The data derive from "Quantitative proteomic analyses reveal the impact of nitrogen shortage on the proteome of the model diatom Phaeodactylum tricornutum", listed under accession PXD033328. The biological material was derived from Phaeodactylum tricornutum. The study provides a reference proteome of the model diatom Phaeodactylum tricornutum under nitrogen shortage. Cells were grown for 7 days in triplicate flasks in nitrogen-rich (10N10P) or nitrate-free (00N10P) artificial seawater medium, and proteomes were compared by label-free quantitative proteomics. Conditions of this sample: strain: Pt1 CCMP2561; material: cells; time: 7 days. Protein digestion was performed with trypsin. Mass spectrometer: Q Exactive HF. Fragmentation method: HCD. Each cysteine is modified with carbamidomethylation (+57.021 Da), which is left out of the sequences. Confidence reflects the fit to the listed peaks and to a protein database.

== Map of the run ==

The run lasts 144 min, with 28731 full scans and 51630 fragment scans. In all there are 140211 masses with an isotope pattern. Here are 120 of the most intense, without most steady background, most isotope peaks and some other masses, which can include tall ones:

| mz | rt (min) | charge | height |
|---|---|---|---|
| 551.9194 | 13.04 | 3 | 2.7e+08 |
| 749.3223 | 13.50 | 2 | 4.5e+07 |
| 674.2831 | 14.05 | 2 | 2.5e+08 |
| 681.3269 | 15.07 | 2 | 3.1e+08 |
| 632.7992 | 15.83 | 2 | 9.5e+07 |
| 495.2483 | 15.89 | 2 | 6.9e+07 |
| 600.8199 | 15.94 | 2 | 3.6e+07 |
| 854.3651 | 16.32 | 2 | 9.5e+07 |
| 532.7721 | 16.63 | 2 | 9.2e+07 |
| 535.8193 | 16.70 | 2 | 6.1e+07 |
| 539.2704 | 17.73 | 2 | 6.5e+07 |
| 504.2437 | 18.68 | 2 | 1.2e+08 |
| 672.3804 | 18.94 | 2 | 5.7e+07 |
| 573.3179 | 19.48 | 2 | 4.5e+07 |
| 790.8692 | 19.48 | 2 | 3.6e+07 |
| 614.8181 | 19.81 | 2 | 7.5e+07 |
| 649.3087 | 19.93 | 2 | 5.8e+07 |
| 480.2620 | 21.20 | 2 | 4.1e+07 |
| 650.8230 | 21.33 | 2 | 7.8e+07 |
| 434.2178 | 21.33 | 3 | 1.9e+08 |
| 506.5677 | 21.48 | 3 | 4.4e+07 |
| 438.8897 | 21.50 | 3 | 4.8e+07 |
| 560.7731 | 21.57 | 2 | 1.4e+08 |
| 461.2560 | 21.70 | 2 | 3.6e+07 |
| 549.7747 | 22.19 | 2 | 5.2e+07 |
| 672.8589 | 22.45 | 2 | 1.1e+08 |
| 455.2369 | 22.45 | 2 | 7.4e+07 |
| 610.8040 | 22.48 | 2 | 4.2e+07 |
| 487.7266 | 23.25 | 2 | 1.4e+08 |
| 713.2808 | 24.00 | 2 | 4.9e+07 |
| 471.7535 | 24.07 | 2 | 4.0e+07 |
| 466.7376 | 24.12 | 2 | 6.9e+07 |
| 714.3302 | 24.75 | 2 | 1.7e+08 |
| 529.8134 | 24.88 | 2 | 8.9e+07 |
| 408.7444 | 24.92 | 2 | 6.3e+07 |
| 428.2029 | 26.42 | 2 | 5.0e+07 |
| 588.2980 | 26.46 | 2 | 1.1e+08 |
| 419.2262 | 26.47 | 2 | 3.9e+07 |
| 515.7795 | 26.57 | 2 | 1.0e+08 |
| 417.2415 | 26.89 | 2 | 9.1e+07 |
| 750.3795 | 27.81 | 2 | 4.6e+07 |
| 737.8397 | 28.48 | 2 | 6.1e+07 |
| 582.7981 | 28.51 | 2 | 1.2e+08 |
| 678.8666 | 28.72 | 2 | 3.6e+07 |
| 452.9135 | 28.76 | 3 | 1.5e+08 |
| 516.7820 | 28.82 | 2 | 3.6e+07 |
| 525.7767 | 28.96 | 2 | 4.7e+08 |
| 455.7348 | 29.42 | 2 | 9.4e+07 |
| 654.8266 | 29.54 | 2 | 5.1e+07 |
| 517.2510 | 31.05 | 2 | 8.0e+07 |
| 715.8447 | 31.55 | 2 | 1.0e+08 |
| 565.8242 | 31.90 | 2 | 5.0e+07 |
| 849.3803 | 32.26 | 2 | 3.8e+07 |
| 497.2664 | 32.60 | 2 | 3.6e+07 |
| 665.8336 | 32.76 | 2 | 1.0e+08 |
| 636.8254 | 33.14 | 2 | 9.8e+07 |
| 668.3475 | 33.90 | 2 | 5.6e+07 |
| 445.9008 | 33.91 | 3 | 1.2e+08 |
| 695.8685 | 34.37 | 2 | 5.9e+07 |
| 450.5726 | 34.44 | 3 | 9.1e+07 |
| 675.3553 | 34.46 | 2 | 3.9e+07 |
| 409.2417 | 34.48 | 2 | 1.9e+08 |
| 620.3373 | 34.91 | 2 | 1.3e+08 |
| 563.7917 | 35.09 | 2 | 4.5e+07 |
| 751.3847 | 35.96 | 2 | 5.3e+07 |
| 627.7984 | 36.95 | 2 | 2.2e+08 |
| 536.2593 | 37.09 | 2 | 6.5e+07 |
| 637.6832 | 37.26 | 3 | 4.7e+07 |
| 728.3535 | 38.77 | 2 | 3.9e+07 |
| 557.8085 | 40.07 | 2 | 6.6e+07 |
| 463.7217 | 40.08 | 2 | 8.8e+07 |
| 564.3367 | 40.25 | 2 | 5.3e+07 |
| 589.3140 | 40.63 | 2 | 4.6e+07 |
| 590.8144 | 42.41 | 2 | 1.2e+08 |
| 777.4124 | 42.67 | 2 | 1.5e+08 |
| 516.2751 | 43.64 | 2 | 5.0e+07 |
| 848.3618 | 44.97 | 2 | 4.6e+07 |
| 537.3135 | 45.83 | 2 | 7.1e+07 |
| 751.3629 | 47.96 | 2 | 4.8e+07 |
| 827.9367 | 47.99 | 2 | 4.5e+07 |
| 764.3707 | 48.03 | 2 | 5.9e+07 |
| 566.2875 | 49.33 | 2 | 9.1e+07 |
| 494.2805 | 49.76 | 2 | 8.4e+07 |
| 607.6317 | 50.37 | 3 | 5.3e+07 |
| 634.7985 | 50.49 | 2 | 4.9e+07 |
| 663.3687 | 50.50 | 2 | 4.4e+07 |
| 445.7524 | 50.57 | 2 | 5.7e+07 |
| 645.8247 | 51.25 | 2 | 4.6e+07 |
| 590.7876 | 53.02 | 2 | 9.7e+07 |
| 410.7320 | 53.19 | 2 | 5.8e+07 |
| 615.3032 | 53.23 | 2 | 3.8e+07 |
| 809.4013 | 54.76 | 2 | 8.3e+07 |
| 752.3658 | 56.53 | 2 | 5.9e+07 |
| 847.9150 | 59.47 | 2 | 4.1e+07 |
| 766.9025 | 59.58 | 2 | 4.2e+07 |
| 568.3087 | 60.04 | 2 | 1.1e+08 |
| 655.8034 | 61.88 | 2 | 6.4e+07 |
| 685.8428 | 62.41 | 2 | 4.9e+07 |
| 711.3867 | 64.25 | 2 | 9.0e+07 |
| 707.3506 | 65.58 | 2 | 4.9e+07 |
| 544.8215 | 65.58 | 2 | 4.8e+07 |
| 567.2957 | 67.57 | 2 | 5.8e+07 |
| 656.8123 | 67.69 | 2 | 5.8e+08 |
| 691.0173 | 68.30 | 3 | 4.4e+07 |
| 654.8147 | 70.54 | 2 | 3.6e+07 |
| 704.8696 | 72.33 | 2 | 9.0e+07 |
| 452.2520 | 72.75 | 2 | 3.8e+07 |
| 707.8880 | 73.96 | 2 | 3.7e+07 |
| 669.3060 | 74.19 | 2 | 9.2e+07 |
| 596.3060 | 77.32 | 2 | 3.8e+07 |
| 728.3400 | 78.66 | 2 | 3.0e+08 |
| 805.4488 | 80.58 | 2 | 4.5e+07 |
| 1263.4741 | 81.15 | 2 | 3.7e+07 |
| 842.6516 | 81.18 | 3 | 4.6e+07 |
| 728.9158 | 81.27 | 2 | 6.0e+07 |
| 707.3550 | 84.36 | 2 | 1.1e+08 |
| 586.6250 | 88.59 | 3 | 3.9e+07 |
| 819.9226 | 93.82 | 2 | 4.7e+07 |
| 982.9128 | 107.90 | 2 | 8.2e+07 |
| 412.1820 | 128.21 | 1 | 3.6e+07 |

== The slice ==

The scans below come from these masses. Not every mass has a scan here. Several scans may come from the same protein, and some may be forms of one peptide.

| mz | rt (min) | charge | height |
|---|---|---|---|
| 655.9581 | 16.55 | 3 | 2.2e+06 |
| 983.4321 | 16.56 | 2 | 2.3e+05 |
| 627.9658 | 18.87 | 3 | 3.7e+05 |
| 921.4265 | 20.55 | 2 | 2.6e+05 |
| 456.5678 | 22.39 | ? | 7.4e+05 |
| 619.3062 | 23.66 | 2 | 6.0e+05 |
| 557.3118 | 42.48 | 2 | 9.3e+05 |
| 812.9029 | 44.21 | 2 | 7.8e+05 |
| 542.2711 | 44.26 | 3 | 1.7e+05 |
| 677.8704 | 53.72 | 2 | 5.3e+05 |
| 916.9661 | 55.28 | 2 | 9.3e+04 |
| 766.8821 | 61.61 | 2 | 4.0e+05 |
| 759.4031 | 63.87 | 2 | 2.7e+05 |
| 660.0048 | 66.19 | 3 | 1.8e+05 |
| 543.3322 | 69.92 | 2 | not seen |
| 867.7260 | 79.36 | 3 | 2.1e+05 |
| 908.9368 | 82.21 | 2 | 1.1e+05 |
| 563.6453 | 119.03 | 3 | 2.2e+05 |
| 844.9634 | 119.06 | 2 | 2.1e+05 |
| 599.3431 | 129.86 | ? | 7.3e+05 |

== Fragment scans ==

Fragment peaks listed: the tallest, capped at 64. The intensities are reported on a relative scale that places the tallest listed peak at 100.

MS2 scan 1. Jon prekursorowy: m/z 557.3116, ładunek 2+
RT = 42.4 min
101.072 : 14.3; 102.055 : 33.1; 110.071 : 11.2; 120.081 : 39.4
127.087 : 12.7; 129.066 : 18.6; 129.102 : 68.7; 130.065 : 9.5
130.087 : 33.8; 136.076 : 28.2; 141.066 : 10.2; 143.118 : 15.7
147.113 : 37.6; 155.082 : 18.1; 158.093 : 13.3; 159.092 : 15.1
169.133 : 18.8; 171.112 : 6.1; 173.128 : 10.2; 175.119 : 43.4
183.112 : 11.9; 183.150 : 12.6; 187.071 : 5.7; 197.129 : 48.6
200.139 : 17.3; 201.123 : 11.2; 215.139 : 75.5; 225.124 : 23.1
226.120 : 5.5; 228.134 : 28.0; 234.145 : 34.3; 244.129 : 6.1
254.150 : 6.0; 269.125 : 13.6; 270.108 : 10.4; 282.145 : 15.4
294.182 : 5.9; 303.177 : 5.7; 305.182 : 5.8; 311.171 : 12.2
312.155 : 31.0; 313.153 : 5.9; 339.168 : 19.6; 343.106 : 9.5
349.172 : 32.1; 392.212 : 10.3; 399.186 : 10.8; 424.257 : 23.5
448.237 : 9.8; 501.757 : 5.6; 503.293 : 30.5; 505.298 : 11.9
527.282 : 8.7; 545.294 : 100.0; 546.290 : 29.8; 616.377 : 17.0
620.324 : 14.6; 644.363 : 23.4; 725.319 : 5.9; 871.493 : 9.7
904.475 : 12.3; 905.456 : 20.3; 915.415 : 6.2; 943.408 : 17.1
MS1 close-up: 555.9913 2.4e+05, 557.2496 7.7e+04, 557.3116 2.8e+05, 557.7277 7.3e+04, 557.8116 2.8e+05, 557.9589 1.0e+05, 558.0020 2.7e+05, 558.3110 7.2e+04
Top candidate: ELGGIVPVDSK
Confidence: near certain, 99%
From: methylcrotonoyl-CoA carboxylase (PTTT1_LOCUS51736, A0A8J9XA21)
Assignments: a1 = 102.055 | y1-H2O = 129.102 | y1-NH3 = 130.087 | y1 = 147.113 | a2 = 215.139 | b2-H2O = 225.124 | int. LGG = 228.134 | y2 = 234.145 | b3-H2O = 282.145 | int. PVD = 312.155 | b4-H2O = 339.168 | y3 = 349.172 | int. PVDS = 399.186 | y4 = 448.237 | y5-H2O = 527.282 | y5 = 545.294 | y6 = 644.363 | y9 = 871.493

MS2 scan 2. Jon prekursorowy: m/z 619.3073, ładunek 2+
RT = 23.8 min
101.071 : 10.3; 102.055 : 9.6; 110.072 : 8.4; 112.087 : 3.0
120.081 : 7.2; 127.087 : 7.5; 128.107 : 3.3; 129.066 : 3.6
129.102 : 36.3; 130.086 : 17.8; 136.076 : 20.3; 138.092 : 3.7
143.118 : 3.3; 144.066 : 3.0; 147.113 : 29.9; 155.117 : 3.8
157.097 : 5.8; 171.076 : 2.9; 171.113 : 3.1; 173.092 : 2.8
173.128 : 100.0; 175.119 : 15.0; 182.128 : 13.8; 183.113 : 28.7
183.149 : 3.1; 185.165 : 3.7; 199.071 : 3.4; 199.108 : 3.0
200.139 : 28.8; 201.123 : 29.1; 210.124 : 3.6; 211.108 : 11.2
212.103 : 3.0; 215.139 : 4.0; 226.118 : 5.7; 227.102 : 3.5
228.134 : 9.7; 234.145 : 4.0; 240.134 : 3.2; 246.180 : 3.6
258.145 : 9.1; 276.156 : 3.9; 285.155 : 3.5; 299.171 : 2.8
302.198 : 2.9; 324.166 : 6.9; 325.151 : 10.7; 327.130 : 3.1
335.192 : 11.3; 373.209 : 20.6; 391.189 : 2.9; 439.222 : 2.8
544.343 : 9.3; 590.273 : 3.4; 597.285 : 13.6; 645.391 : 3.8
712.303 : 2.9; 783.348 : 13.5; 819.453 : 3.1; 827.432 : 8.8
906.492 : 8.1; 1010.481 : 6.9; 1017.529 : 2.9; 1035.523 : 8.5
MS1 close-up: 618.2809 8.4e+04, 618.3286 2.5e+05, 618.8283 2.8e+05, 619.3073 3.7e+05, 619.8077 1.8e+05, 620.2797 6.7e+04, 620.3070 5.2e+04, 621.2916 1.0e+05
Top candidate: QVNIADTGYEK
Confidence: near certain, 99%
From: Chaperonin GroEL, chloroplastic (groEL, A0T0H6)
Assignments: a1 = 101.071 | imm(E) = 102.055 | y1-H2O = 129.102 | y1-NH3 = 130.086 | imm(Y) = 136.076 | y1 = 147.113 | a2 = 200.139 | b2-H2O = 210.124 | b2-NH3 = 211.108 | b2 = 228.134 | y2-H2O = 258.145 | y2 = 276.156 | int. NIA = 299.171 | b3-H2O = 324.166 | b3-NH3 = 325.151 | y3 = 439.222 | y5 = 597.285 | y6 = 712.303 | y7 = 783.348 | y9 = 1010.481
Probable second peptide in the scan: SIESSSTGLQVK (2+), giving b2 = 201.123 | y2 = 246.180 | y5 = 544.343 | y6 = 645.391 | y8 = 819.453 | y9 = 906.492

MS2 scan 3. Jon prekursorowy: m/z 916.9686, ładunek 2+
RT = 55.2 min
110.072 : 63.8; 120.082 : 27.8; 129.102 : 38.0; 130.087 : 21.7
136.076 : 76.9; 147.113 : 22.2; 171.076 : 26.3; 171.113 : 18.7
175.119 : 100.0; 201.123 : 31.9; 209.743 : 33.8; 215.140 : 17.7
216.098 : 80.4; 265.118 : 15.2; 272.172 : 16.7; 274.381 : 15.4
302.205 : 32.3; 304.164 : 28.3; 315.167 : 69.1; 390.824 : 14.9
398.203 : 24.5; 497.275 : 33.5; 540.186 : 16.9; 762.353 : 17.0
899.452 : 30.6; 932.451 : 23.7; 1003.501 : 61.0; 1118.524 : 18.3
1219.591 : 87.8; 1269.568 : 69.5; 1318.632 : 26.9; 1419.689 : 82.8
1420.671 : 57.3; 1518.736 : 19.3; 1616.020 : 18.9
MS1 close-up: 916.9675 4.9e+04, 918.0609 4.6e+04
Top candidate: SGAVVTVTDAGIVETEER
Confidence: near certain, 99%
From: Bromo domain-containing protein (PHATRDRAFT_44609, B7FUN5)
Assignments: int. AV = 171.113 | y1 = 175.119 | int. VT = 201.123 | b3 = 216.098 | y2 = 304.164 | b4 = 315.167 | b6-H2O = 497.275 | y6 = 762.353 | y8 = 932.451 | y9 = 1003.501 | y10 = 1118.524 | y11 = 1219.591 | y12 = 1318.632 | y13 = 1419.689 | y14 = 1518.736

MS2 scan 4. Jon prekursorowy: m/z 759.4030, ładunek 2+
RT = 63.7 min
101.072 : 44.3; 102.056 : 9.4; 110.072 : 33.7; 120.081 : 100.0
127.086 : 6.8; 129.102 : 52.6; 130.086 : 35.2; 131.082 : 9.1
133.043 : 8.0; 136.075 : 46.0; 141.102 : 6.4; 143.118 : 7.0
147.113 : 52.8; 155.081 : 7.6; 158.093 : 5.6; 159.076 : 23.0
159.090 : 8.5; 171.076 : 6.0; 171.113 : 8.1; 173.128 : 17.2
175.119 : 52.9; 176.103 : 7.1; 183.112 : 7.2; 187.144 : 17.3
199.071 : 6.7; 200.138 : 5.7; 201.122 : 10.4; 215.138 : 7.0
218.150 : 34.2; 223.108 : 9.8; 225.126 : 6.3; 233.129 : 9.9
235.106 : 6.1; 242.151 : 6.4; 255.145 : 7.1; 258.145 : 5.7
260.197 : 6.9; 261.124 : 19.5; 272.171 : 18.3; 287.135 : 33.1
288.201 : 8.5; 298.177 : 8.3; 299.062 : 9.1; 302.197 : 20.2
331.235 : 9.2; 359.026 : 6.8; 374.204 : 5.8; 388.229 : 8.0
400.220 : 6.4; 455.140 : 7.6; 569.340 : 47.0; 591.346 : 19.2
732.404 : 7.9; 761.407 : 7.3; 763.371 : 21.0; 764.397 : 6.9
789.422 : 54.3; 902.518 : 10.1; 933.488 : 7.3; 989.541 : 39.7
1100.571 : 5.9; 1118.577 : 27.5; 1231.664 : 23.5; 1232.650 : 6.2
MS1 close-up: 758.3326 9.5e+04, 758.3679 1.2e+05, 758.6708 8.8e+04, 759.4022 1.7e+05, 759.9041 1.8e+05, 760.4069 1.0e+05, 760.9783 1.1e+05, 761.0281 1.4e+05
Top candidate: SAQLESLGYPLSPR
Confidence: near certain, 99%
From: Helicase-associated domain-containing protein (PTTT1_LOCUS28052, A0A8J9SY80)
Assignments: imm(Q) = 101.072 | imm(E) = 102.056 | a2 = 131.082 | imm(Y) = 136.075 | y1-NH3 = 158.093 | b2 = 159.076 | y1 = 175.119 | y2-NH3 = 255.145 | int. SLG = 258.145 | y2 = 272.171 | b3 = 287.135 | int. PLS = 298.177 | b4 = 400.220 | y5 = 569.340 | y6 = 732.404 | y7 = 789.422 | y8 = 902.518 | y9 = 989.541 | y10-H2O = 1100.571 | y10 = 1118.577 | y11 = 1231.664

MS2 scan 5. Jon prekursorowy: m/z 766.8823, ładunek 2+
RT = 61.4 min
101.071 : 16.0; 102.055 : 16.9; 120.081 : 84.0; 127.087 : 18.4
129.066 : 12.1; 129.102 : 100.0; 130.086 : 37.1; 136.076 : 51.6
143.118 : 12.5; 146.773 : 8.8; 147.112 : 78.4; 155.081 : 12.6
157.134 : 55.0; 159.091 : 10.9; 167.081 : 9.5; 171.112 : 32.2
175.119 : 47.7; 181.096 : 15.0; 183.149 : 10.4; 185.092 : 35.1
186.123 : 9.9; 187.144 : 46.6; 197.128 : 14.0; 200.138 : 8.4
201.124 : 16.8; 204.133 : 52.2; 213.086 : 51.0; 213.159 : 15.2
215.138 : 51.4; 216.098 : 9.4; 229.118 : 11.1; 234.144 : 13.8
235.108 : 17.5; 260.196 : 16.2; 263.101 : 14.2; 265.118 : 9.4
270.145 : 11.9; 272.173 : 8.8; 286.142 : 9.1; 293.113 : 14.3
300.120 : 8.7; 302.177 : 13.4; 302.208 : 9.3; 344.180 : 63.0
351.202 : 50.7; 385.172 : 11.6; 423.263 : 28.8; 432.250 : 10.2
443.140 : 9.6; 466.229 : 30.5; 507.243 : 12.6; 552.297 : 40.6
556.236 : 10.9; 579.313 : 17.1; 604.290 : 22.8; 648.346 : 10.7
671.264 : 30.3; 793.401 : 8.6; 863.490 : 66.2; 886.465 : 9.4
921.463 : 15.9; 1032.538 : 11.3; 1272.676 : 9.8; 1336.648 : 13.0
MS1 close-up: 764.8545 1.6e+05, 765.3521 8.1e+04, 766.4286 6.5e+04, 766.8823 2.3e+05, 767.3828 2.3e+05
Top candidate: AIPDSQQDVLDFGK
Confidence: near certain, 99%
From: Uncharacterized protein (PHATR_46834, B5Y3X3)
Assignments: imm(Q) = 101.071 | imm(F) = 120.081 | y1-H2O = 129.102 | y1-NH3 = 130.086 | y1 = 147.112 | a2 = 157.134 | y2-H2O = 186.123 | y2 = 204.133 | int. PDS = 300.120 | y3 = 351.202 | y4 = 466.229 | int. PDSQQ = 556.236 | y5 = 579.313 | int. PDSQQD = 671.264 | y7 = 793.401 | y8 = 921.463

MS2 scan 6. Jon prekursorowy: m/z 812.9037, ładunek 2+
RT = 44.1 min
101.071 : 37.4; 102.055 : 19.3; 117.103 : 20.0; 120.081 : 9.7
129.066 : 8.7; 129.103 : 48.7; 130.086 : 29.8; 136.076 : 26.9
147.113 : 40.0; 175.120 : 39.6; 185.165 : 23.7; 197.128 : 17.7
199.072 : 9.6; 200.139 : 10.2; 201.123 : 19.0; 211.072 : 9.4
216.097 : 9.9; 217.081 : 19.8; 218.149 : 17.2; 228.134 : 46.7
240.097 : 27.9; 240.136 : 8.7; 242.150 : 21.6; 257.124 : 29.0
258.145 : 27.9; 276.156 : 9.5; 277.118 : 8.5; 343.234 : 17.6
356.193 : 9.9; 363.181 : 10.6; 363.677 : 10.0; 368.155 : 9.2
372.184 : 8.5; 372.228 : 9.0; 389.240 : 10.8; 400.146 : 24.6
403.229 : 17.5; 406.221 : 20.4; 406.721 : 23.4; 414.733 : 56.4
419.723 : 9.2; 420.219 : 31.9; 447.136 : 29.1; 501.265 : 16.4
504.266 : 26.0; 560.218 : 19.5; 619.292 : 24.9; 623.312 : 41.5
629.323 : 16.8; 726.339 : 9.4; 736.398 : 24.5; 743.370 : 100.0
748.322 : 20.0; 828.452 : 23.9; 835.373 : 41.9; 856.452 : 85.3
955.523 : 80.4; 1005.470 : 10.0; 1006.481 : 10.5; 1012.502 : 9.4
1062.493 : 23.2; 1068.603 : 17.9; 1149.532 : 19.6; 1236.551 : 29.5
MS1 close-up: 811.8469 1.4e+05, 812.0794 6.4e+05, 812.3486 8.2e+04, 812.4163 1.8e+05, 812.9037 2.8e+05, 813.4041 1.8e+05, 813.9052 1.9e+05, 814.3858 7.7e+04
Top candidate: VQQQEFEIGYNAAK
Confidence: near certain, 99%
From: Chaperonin GroEL, chloroplastic (groEL, A0T0H6)
Assignments: imm(Q) = 101.071 | imm(E) = 102.055 | imm(F) = 120.081 | y1-H2O = 129.103 | y1-NH3 = 130.086 | imm(Y) = 136.076 | y1 = 147.113 | a2 = 200.139 | y2-NH3 = 201.123 | y2 = 218.149 | b2 = 228.134 | b3 = 356.193 | y4 = 403.229 | y6 = 623.312 | y7 = 736.398 | y9 = 1012.502

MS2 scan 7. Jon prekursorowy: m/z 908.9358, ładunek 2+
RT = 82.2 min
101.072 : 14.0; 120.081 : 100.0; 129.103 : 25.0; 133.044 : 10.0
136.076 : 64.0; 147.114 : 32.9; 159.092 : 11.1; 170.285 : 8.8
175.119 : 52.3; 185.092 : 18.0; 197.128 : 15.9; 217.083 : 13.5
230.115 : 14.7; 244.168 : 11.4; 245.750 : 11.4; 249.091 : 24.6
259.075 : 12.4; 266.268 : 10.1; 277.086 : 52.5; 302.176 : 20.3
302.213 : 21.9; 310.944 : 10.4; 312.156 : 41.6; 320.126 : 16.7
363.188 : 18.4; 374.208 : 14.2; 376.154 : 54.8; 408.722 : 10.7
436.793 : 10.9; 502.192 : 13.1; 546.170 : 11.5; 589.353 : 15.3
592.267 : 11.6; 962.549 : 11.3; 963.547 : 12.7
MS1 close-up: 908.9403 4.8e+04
Top candidate: M(+15.99)EVSYDNPYILLTDK
Confidence: very likely, 85%
From: Chaperonin GroEL, chloroplastic (groEL, A0T0H6)
Assignments: y1-H2O = 129.103 | imm(Y) = 136.076 | y1 = 147.114 | a2 = 249.091 | b2-H2O = 259.075 | b2 = 277.086 | b3-CH4SO = 312.156 | y3 = 363.188 | int. PYI = 374.208 | b3 = 376.154 | y5 = 589.353 | y8 = 962.549 | y8 isotope = 963.547

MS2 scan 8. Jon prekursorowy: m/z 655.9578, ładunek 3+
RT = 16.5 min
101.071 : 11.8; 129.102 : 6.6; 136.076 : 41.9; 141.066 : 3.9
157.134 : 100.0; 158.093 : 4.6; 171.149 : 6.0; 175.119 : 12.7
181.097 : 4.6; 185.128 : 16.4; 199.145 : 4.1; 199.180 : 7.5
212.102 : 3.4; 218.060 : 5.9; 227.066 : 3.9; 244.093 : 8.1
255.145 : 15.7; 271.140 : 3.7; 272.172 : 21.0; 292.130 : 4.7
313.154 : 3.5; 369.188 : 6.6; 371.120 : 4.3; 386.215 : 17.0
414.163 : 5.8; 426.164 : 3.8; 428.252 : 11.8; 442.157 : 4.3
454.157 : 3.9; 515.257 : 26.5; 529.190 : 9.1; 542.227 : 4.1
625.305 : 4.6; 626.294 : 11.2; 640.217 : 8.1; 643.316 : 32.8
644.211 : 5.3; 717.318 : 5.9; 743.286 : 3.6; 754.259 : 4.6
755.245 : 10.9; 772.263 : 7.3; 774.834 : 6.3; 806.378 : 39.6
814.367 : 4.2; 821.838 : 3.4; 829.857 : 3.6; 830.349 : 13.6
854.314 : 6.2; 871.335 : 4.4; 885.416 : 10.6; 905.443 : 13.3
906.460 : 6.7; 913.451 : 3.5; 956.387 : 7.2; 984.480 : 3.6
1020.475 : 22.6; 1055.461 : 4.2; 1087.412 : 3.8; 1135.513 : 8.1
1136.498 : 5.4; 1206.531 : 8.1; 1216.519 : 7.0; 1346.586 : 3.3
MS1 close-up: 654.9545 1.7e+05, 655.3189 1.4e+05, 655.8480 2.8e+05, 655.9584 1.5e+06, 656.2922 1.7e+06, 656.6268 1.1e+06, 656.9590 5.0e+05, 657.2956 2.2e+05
Top candidate: AWKEQDDDSLTGMNEAR
Confidence: very likely, 90%
From: Helicase-associated domain-containing protein (PTTT1_LOCUS28052, A0A8J9SY80)
Assignments: imm(Q) = 101.071 | y1-NH3 = 158.093 | y1 = 175.119 | b5-H2O 2+ = 313.154 | b3-NH3 = 369.188 | b3 = 386.215 | b4 = 515.257 | b5-H2O = 625.305 | b5-NH3 = 626.294 | b5 = 643.316 | b12 = 1346.586

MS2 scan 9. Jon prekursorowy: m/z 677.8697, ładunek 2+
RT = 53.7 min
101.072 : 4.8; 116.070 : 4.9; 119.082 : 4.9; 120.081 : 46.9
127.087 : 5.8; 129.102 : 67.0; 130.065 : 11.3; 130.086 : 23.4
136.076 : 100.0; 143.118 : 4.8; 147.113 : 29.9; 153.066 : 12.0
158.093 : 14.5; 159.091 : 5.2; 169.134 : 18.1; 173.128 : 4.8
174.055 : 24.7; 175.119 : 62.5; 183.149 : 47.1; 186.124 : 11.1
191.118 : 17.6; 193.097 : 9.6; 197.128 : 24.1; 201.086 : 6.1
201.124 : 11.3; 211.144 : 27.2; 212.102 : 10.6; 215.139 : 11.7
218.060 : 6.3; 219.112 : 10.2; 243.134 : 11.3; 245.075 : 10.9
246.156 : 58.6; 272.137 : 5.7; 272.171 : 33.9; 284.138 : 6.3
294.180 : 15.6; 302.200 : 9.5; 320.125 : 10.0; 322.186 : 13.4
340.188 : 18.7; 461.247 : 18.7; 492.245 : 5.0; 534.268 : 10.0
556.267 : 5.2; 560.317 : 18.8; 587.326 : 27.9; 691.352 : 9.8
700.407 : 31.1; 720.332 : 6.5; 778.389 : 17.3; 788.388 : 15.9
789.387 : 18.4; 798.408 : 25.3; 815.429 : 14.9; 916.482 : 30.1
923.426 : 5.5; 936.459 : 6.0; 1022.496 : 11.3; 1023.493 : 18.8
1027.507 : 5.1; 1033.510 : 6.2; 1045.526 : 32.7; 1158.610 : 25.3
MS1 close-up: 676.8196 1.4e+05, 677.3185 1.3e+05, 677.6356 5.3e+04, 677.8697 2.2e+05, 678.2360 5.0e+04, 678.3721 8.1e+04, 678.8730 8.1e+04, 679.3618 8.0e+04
Top candidate: VPLETDLGGQLGR
Confidence: near certain, 99%
From: Uncharacterized protein (PHATRDRAFT_48519, B7G7J3)
Assignments: imm(Q) = 101.072 | y1-NH3 = 158.093 | a2 = 169.134 | y1 = 175.119 | b2 = 197.128 | int. PLE = 340.188 | y6 = 587.326 | y7 = 700.407 | y8-NH3 = 798.408 | y8 = 815.429 | y9 = 916.482 | y10-H2O = 1027.507 | y10 = 1045.526 | y11 = 1158.610
Probable second peptide in the scan: AFTPTQSEETYSMVTANR (3+), giving b2 = 219.112 | y4 = 461.247 | y5 = 560.317 | y6 = 691.352 | y7 = 778.389

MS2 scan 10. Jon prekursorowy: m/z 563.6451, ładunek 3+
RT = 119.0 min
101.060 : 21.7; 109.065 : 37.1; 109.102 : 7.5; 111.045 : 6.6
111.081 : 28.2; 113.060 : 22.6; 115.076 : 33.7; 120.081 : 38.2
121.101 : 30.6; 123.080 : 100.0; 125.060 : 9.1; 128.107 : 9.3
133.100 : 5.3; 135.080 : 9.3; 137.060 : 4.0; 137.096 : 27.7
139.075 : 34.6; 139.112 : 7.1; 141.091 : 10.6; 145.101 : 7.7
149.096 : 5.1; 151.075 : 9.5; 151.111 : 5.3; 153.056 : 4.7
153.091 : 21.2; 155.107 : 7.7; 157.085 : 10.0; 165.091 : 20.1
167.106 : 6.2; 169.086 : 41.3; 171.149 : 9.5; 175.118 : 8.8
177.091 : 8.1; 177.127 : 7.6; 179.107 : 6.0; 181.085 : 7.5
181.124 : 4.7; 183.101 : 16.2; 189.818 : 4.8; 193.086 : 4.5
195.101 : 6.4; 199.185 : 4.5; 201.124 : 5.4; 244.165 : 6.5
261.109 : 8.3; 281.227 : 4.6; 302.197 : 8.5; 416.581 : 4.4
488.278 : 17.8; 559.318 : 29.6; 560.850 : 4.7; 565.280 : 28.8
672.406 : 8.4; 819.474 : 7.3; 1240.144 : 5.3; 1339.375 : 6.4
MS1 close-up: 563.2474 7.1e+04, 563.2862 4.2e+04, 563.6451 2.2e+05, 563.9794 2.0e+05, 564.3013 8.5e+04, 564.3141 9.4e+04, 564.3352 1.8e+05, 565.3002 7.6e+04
Top candidate: VVDEATAALFLAALER
Confidence: very likely, 90%
From: 2-oxoacid dehydrogenase acyltransferase catalytic domain-containing protein (PTTT1_LOCUS40172, A0A8J9TUD3)
Assignments: imm(F) = 120.081 | a2 = 171.149 | y1 = 175.118 | y4 = 488.278 | y5 = 559.318 | y6 = 672.406 | y7 = 819.474

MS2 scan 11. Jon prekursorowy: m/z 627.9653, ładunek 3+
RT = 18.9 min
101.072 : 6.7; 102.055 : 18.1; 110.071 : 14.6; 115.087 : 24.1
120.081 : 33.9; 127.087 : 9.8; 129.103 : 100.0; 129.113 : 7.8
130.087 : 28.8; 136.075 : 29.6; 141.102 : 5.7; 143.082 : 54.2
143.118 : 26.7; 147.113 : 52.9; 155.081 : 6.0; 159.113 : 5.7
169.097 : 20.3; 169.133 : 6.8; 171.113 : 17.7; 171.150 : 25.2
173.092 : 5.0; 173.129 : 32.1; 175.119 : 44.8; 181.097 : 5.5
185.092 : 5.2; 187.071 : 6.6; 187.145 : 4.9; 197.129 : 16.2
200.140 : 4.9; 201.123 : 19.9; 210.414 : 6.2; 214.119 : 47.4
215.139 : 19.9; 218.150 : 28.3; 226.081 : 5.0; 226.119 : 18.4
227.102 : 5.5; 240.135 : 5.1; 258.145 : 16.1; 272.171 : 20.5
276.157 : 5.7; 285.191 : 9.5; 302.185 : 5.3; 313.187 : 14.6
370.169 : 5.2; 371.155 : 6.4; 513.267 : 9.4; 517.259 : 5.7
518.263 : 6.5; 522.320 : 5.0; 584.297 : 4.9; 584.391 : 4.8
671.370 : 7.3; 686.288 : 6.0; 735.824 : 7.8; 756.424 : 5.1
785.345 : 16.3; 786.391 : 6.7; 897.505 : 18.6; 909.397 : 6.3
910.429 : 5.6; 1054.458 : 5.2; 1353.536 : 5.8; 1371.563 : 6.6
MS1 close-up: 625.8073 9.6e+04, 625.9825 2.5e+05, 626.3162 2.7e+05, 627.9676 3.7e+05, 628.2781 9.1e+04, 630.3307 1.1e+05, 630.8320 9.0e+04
Top candidate: AAAVVVSDDDRGEYSEAK
Confidence: very likely, 90%
From: PSP proline-rich domain-containing protein (PHATRDRAFT_49469, B7GAP7)
Assignments: imm(E) = 102.055 | a2 = 115.087 | y1-H2O = 129.103 | imm(R) = 129.113 | y1-NH3 = 130.087 | imm(Y) = 136.075 | b2 = 143.082 | y1 = 147.113 | y2-H2O = 200.140 | y2-NH3 = 201.123 | b3 = 214.119 | y2 = 218.150 | a4 = 285.191 | b4 = 313.187 | y12 2+ = 686.288 | y13 2+ = 735.824 | y12 = 1371.563

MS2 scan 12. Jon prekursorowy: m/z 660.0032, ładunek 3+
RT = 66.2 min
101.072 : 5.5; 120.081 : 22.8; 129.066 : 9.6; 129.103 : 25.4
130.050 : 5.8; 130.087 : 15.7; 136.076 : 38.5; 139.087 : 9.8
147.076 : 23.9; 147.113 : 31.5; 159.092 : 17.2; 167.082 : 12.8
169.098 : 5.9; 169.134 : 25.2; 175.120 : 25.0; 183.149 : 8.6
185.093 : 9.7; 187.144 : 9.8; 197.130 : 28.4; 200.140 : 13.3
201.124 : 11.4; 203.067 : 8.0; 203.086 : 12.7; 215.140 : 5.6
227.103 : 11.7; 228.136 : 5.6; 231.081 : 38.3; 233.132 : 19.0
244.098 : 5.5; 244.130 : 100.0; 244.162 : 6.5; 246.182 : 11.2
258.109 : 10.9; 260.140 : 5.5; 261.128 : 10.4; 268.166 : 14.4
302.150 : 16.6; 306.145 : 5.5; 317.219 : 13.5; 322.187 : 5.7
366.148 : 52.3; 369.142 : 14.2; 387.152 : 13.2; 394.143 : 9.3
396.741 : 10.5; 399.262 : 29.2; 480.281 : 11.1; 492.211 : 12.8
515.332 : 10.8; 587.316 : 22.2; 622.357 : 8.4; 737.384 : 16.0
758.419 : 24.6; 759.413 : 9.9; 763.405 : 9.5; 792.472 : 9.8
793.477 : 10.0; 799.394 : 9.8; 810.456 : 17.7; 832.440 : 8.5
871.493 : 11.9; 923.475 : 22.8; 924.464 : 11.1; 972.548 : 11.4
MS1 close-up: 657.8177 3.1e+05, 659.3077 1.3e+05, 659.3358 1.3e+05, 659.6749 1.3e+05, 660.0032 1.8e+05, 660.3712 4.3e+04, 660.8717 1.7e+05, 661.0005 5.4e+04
Top candidate: DSTTIVSDGQTLNEINIR isolated at M+2
Confidence: very likely, 90%
From: Chaperonin GroEL, chloroplastic (groEL, A0T0H6)
Assignments: imm(Q) = 101.072 | y1 = 175.120 | b2 = 203.067 | b4-H2O = 387.152 | y4 = 515.332 | y6 = 758.419 | y7 = 871.493 | y8 = 972.548

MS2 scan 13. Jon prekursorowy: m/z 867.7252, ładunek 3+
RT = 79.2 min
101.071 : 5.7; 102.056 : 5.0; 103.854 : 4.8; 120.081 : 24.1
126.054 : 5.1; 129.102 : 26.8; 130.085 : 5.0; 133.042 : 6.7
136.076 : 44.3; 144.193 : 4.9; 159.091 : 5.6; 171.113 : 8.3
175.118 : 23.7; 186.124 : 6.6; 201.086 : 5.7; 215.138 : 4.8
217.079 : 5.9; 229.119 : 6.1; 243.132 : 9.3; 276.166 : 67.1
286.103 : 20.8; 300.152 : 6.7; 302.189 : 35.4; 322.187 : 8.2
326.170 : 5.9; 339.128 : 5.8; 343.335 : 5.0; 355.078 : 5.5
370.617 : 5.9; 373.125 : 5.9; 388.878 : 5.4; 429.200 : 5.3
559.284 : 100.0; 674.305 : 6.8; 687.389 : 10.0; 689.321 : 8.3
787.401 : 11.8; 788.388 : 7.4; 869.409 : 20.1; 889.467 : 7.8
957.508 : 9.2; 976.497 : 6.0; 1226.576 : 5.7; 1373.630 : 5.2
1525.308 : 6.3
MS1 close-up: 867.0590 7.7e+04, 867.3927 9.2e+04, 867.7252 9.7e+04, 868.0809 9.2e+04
Top candidate: ESSAYYSTSHLWDDGIIDPADTR isolated at M+2
Confidence: very likely, 90%
From: methylcrotonoyl-CoA carboxylase (PTTT1_LOCUS51736, A0A8J9XA21)
Assignments: a1 = 102.056 | imm(Y) = 136.076 | imm(W) = 159.091 | int. GI = 171.113 | y1 = 175.118 | b2 = 217.079 | int. ID = 229.119 | y2 = 276.166 | b3-H2O = 286.103 | int. IDP = 326.170 | y5 = 559.284 | y6 = 674.305 | y7 = 787.401 | y9 = 957.508 | y22-H2O 2+ = 1226.576 | y12 = 1373.630

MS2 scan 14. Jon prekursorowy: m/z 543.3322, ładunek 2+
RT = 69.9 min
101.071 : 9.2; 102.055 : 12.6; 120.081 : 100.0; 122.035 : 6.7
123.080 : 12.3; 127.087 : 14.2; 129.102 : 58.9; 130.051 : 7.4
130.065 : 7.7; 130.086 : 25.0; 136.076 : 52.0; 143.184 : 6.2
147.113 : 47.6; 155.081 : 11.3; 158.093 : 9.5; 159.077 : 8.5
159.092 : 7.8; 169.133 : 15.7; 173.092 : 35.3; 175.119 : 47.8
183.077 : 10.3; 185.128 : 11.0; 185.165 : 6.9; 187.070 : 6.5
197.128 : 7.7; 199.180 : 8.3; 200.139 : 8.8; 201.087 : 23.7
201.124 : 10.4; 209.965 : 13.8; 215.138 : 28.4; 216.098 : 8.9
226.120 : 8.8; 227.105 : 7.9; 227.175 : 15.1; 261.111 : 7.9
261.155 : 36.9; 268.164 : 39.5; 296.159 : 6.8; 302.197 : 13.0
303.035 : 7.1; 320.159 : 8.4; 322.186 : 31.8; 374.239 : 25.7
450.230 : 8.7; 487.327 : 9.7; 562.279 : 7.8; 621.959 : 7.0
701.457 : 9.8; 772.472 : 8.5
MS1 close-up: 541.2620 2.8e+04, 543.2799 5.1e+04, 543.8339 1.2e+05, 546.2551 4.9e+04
Top candidate: EALATLILNK
Confidence: near certain, 99%
From: Chaperonin GroEL, chloroplastic (groEL, A0T0H6)
Assignments: a1 = 102.055 | y1-H2O = 129.102 | y1-NH3 = 130.086 | y1 = 147.113 | a2 = 173.092 | b2-H2O = 183.077 | b2 = 201.087 | y2 = 261.155 | b3-H2O = 296.159 | y3 = 374.239 | y4 = 487.327 | y6 = 701.457

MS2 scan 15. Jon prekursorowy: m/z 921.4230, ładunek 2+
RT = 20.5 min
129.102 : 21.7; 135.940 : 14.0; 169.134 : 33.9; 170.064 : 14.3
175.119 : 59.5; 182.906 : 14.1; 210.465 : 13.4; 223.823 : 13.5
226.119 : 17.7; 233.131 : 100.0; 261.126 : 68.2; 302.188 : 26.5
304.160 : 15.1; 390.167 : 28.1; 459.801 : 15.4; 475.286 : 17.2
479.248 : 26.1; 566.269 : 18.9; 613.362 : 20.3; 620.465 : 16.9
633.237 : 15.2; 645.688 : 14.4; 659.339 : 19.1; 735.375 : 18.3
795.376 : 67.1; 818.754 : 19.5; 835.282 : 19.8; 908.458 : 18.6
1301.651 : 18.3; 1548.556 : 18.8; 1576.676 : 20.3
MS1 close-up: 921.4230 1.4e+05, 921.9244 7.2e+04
Top candidate: M(+15.99)LEENETAITQSSASSK
Confidence: very likely, 90%
From: Bromo domain-containing protein (PHATRDRAFT_44609, B7FUN5)
Assignments: y1-H2O = 129.102 | a2 = 233.131 | b2 = 261.126 | b3 = 390.167 | y5 = 479.248 | y6 = 566.269 | y8 = 795.376 | y9 = 908.458

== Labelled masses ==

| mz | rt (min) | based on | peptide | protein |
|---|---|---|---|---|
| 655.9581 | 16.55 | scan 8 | AWKEQDDDSLTGMNEAR | Helicase-associated domain-containing protein (A0A8J9SY80) |
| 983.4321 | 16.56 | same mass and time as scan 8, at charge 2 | AWKEQDDDSLTGMNEAR | Helicase-associated domain-containing protein (A0A8J9SY80) |
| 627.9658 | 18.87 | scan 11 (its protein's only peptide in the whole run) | AAAVVVSDDDRGEYSEAK | PSP proline-rich domain-containing protein (B7GAP7) (rests on one peptide) |
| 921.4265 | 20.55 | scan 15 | M(+15.99)LEENETAITQSSASSK | Bromo domain-containing protein (B7FUN5) |
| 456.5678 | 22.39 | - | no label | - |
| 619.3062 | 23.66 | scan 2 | QVNIADTGYEK | groEL |
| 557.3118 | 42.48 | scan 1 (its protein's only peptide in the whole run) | ELGGIVPVDSK | methylcrotonoyl-CoA carboxylase (A0A8J9XA21) (rests on one peptide) |
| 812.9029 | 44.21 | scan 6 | VQQQEFEIGYNAAK | groEL |
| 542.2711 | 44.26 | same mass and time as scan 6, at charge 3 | VQQQEFEIGYNAAK | groEL |
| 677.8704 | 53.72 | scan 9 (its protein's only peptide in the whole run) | VPLETDLGGQLGR | Uncharacterized protein (B7G7J3) (rests on one peptide) |
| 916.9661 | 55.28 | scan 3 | SGAVVTVTDAGIVETEER | Bromo domain-containing protein (B7FUN5) |
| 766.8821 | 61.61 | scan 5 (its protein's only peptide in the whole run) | AIPDSQQDVLDFGK | Uncharacterized protein (B5Y3X3) (rests on one peptide) |
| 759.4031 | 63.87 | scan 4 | SAQLESLGYPLSPR | Helicase-associated domain-containing protein (A0A8J9SY80) |
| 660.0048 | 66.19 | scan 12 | DSTTIVSDGQTLNEINIR isolated at M+2 | groEL |
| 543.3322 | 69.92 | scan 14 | EALATLILNK | groEL |
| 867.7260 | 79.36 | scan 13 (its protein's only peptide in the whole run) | ESSAYYSTSHLWDDGIIDPADTR isolated at M+2 | methylcrotonoyl-CoA carboxylase (A0A8J9XA21) (rests on one peptide) |
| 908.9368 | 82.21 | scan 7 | M(+15.99)EVSYDNPYILLTDK | groEL |
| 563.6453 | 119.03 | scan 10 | VVDEATAALFLAALER | 2-oxoacid dehydrogenase acyltransferase catalytic domain-containing protein (A0A8J9TUD3) |
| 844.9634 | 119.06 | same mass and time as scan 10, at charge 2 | VVDEATAALFLAALER | 2-oxoacid dehydrogenase acyltransferase catalytic domain-containing protein (A0A8J9TUD3) |
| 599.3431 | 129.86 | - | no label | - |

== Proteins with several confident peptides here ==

- Scans 1 and 13: 2 peptides of methylcrotonoyl-CoA carboxylase (PTTT1_LOCUS51736, A0A8J9XA21). These scans cover residues 348-358 and 548-570 of its 598 residues.
- Scans 2, 6, 7, 12 and 14: 5 peptides of Chaperonin GroEL, chloroplastic (groEL, A0T0H6). These scans cover residues 210-224, 257-266, 328-345, 352-362 and 471-484 of its 533 residues.
- Scans 3 and 15: 2 peptides of Bromo domain-containing protein (PHATRDRAFT_44609, B7FUN5). These scans cover residues 134-150 and 1279-1296 of its 1541 residues.
- Scans 4 and 8: 2 peptides of Helicase-associated domain-containing protein (PTTT1_LOCUS28052, A0A8J9SY80). These scans cover residues 191-204 and 254-270 of its 425 residues.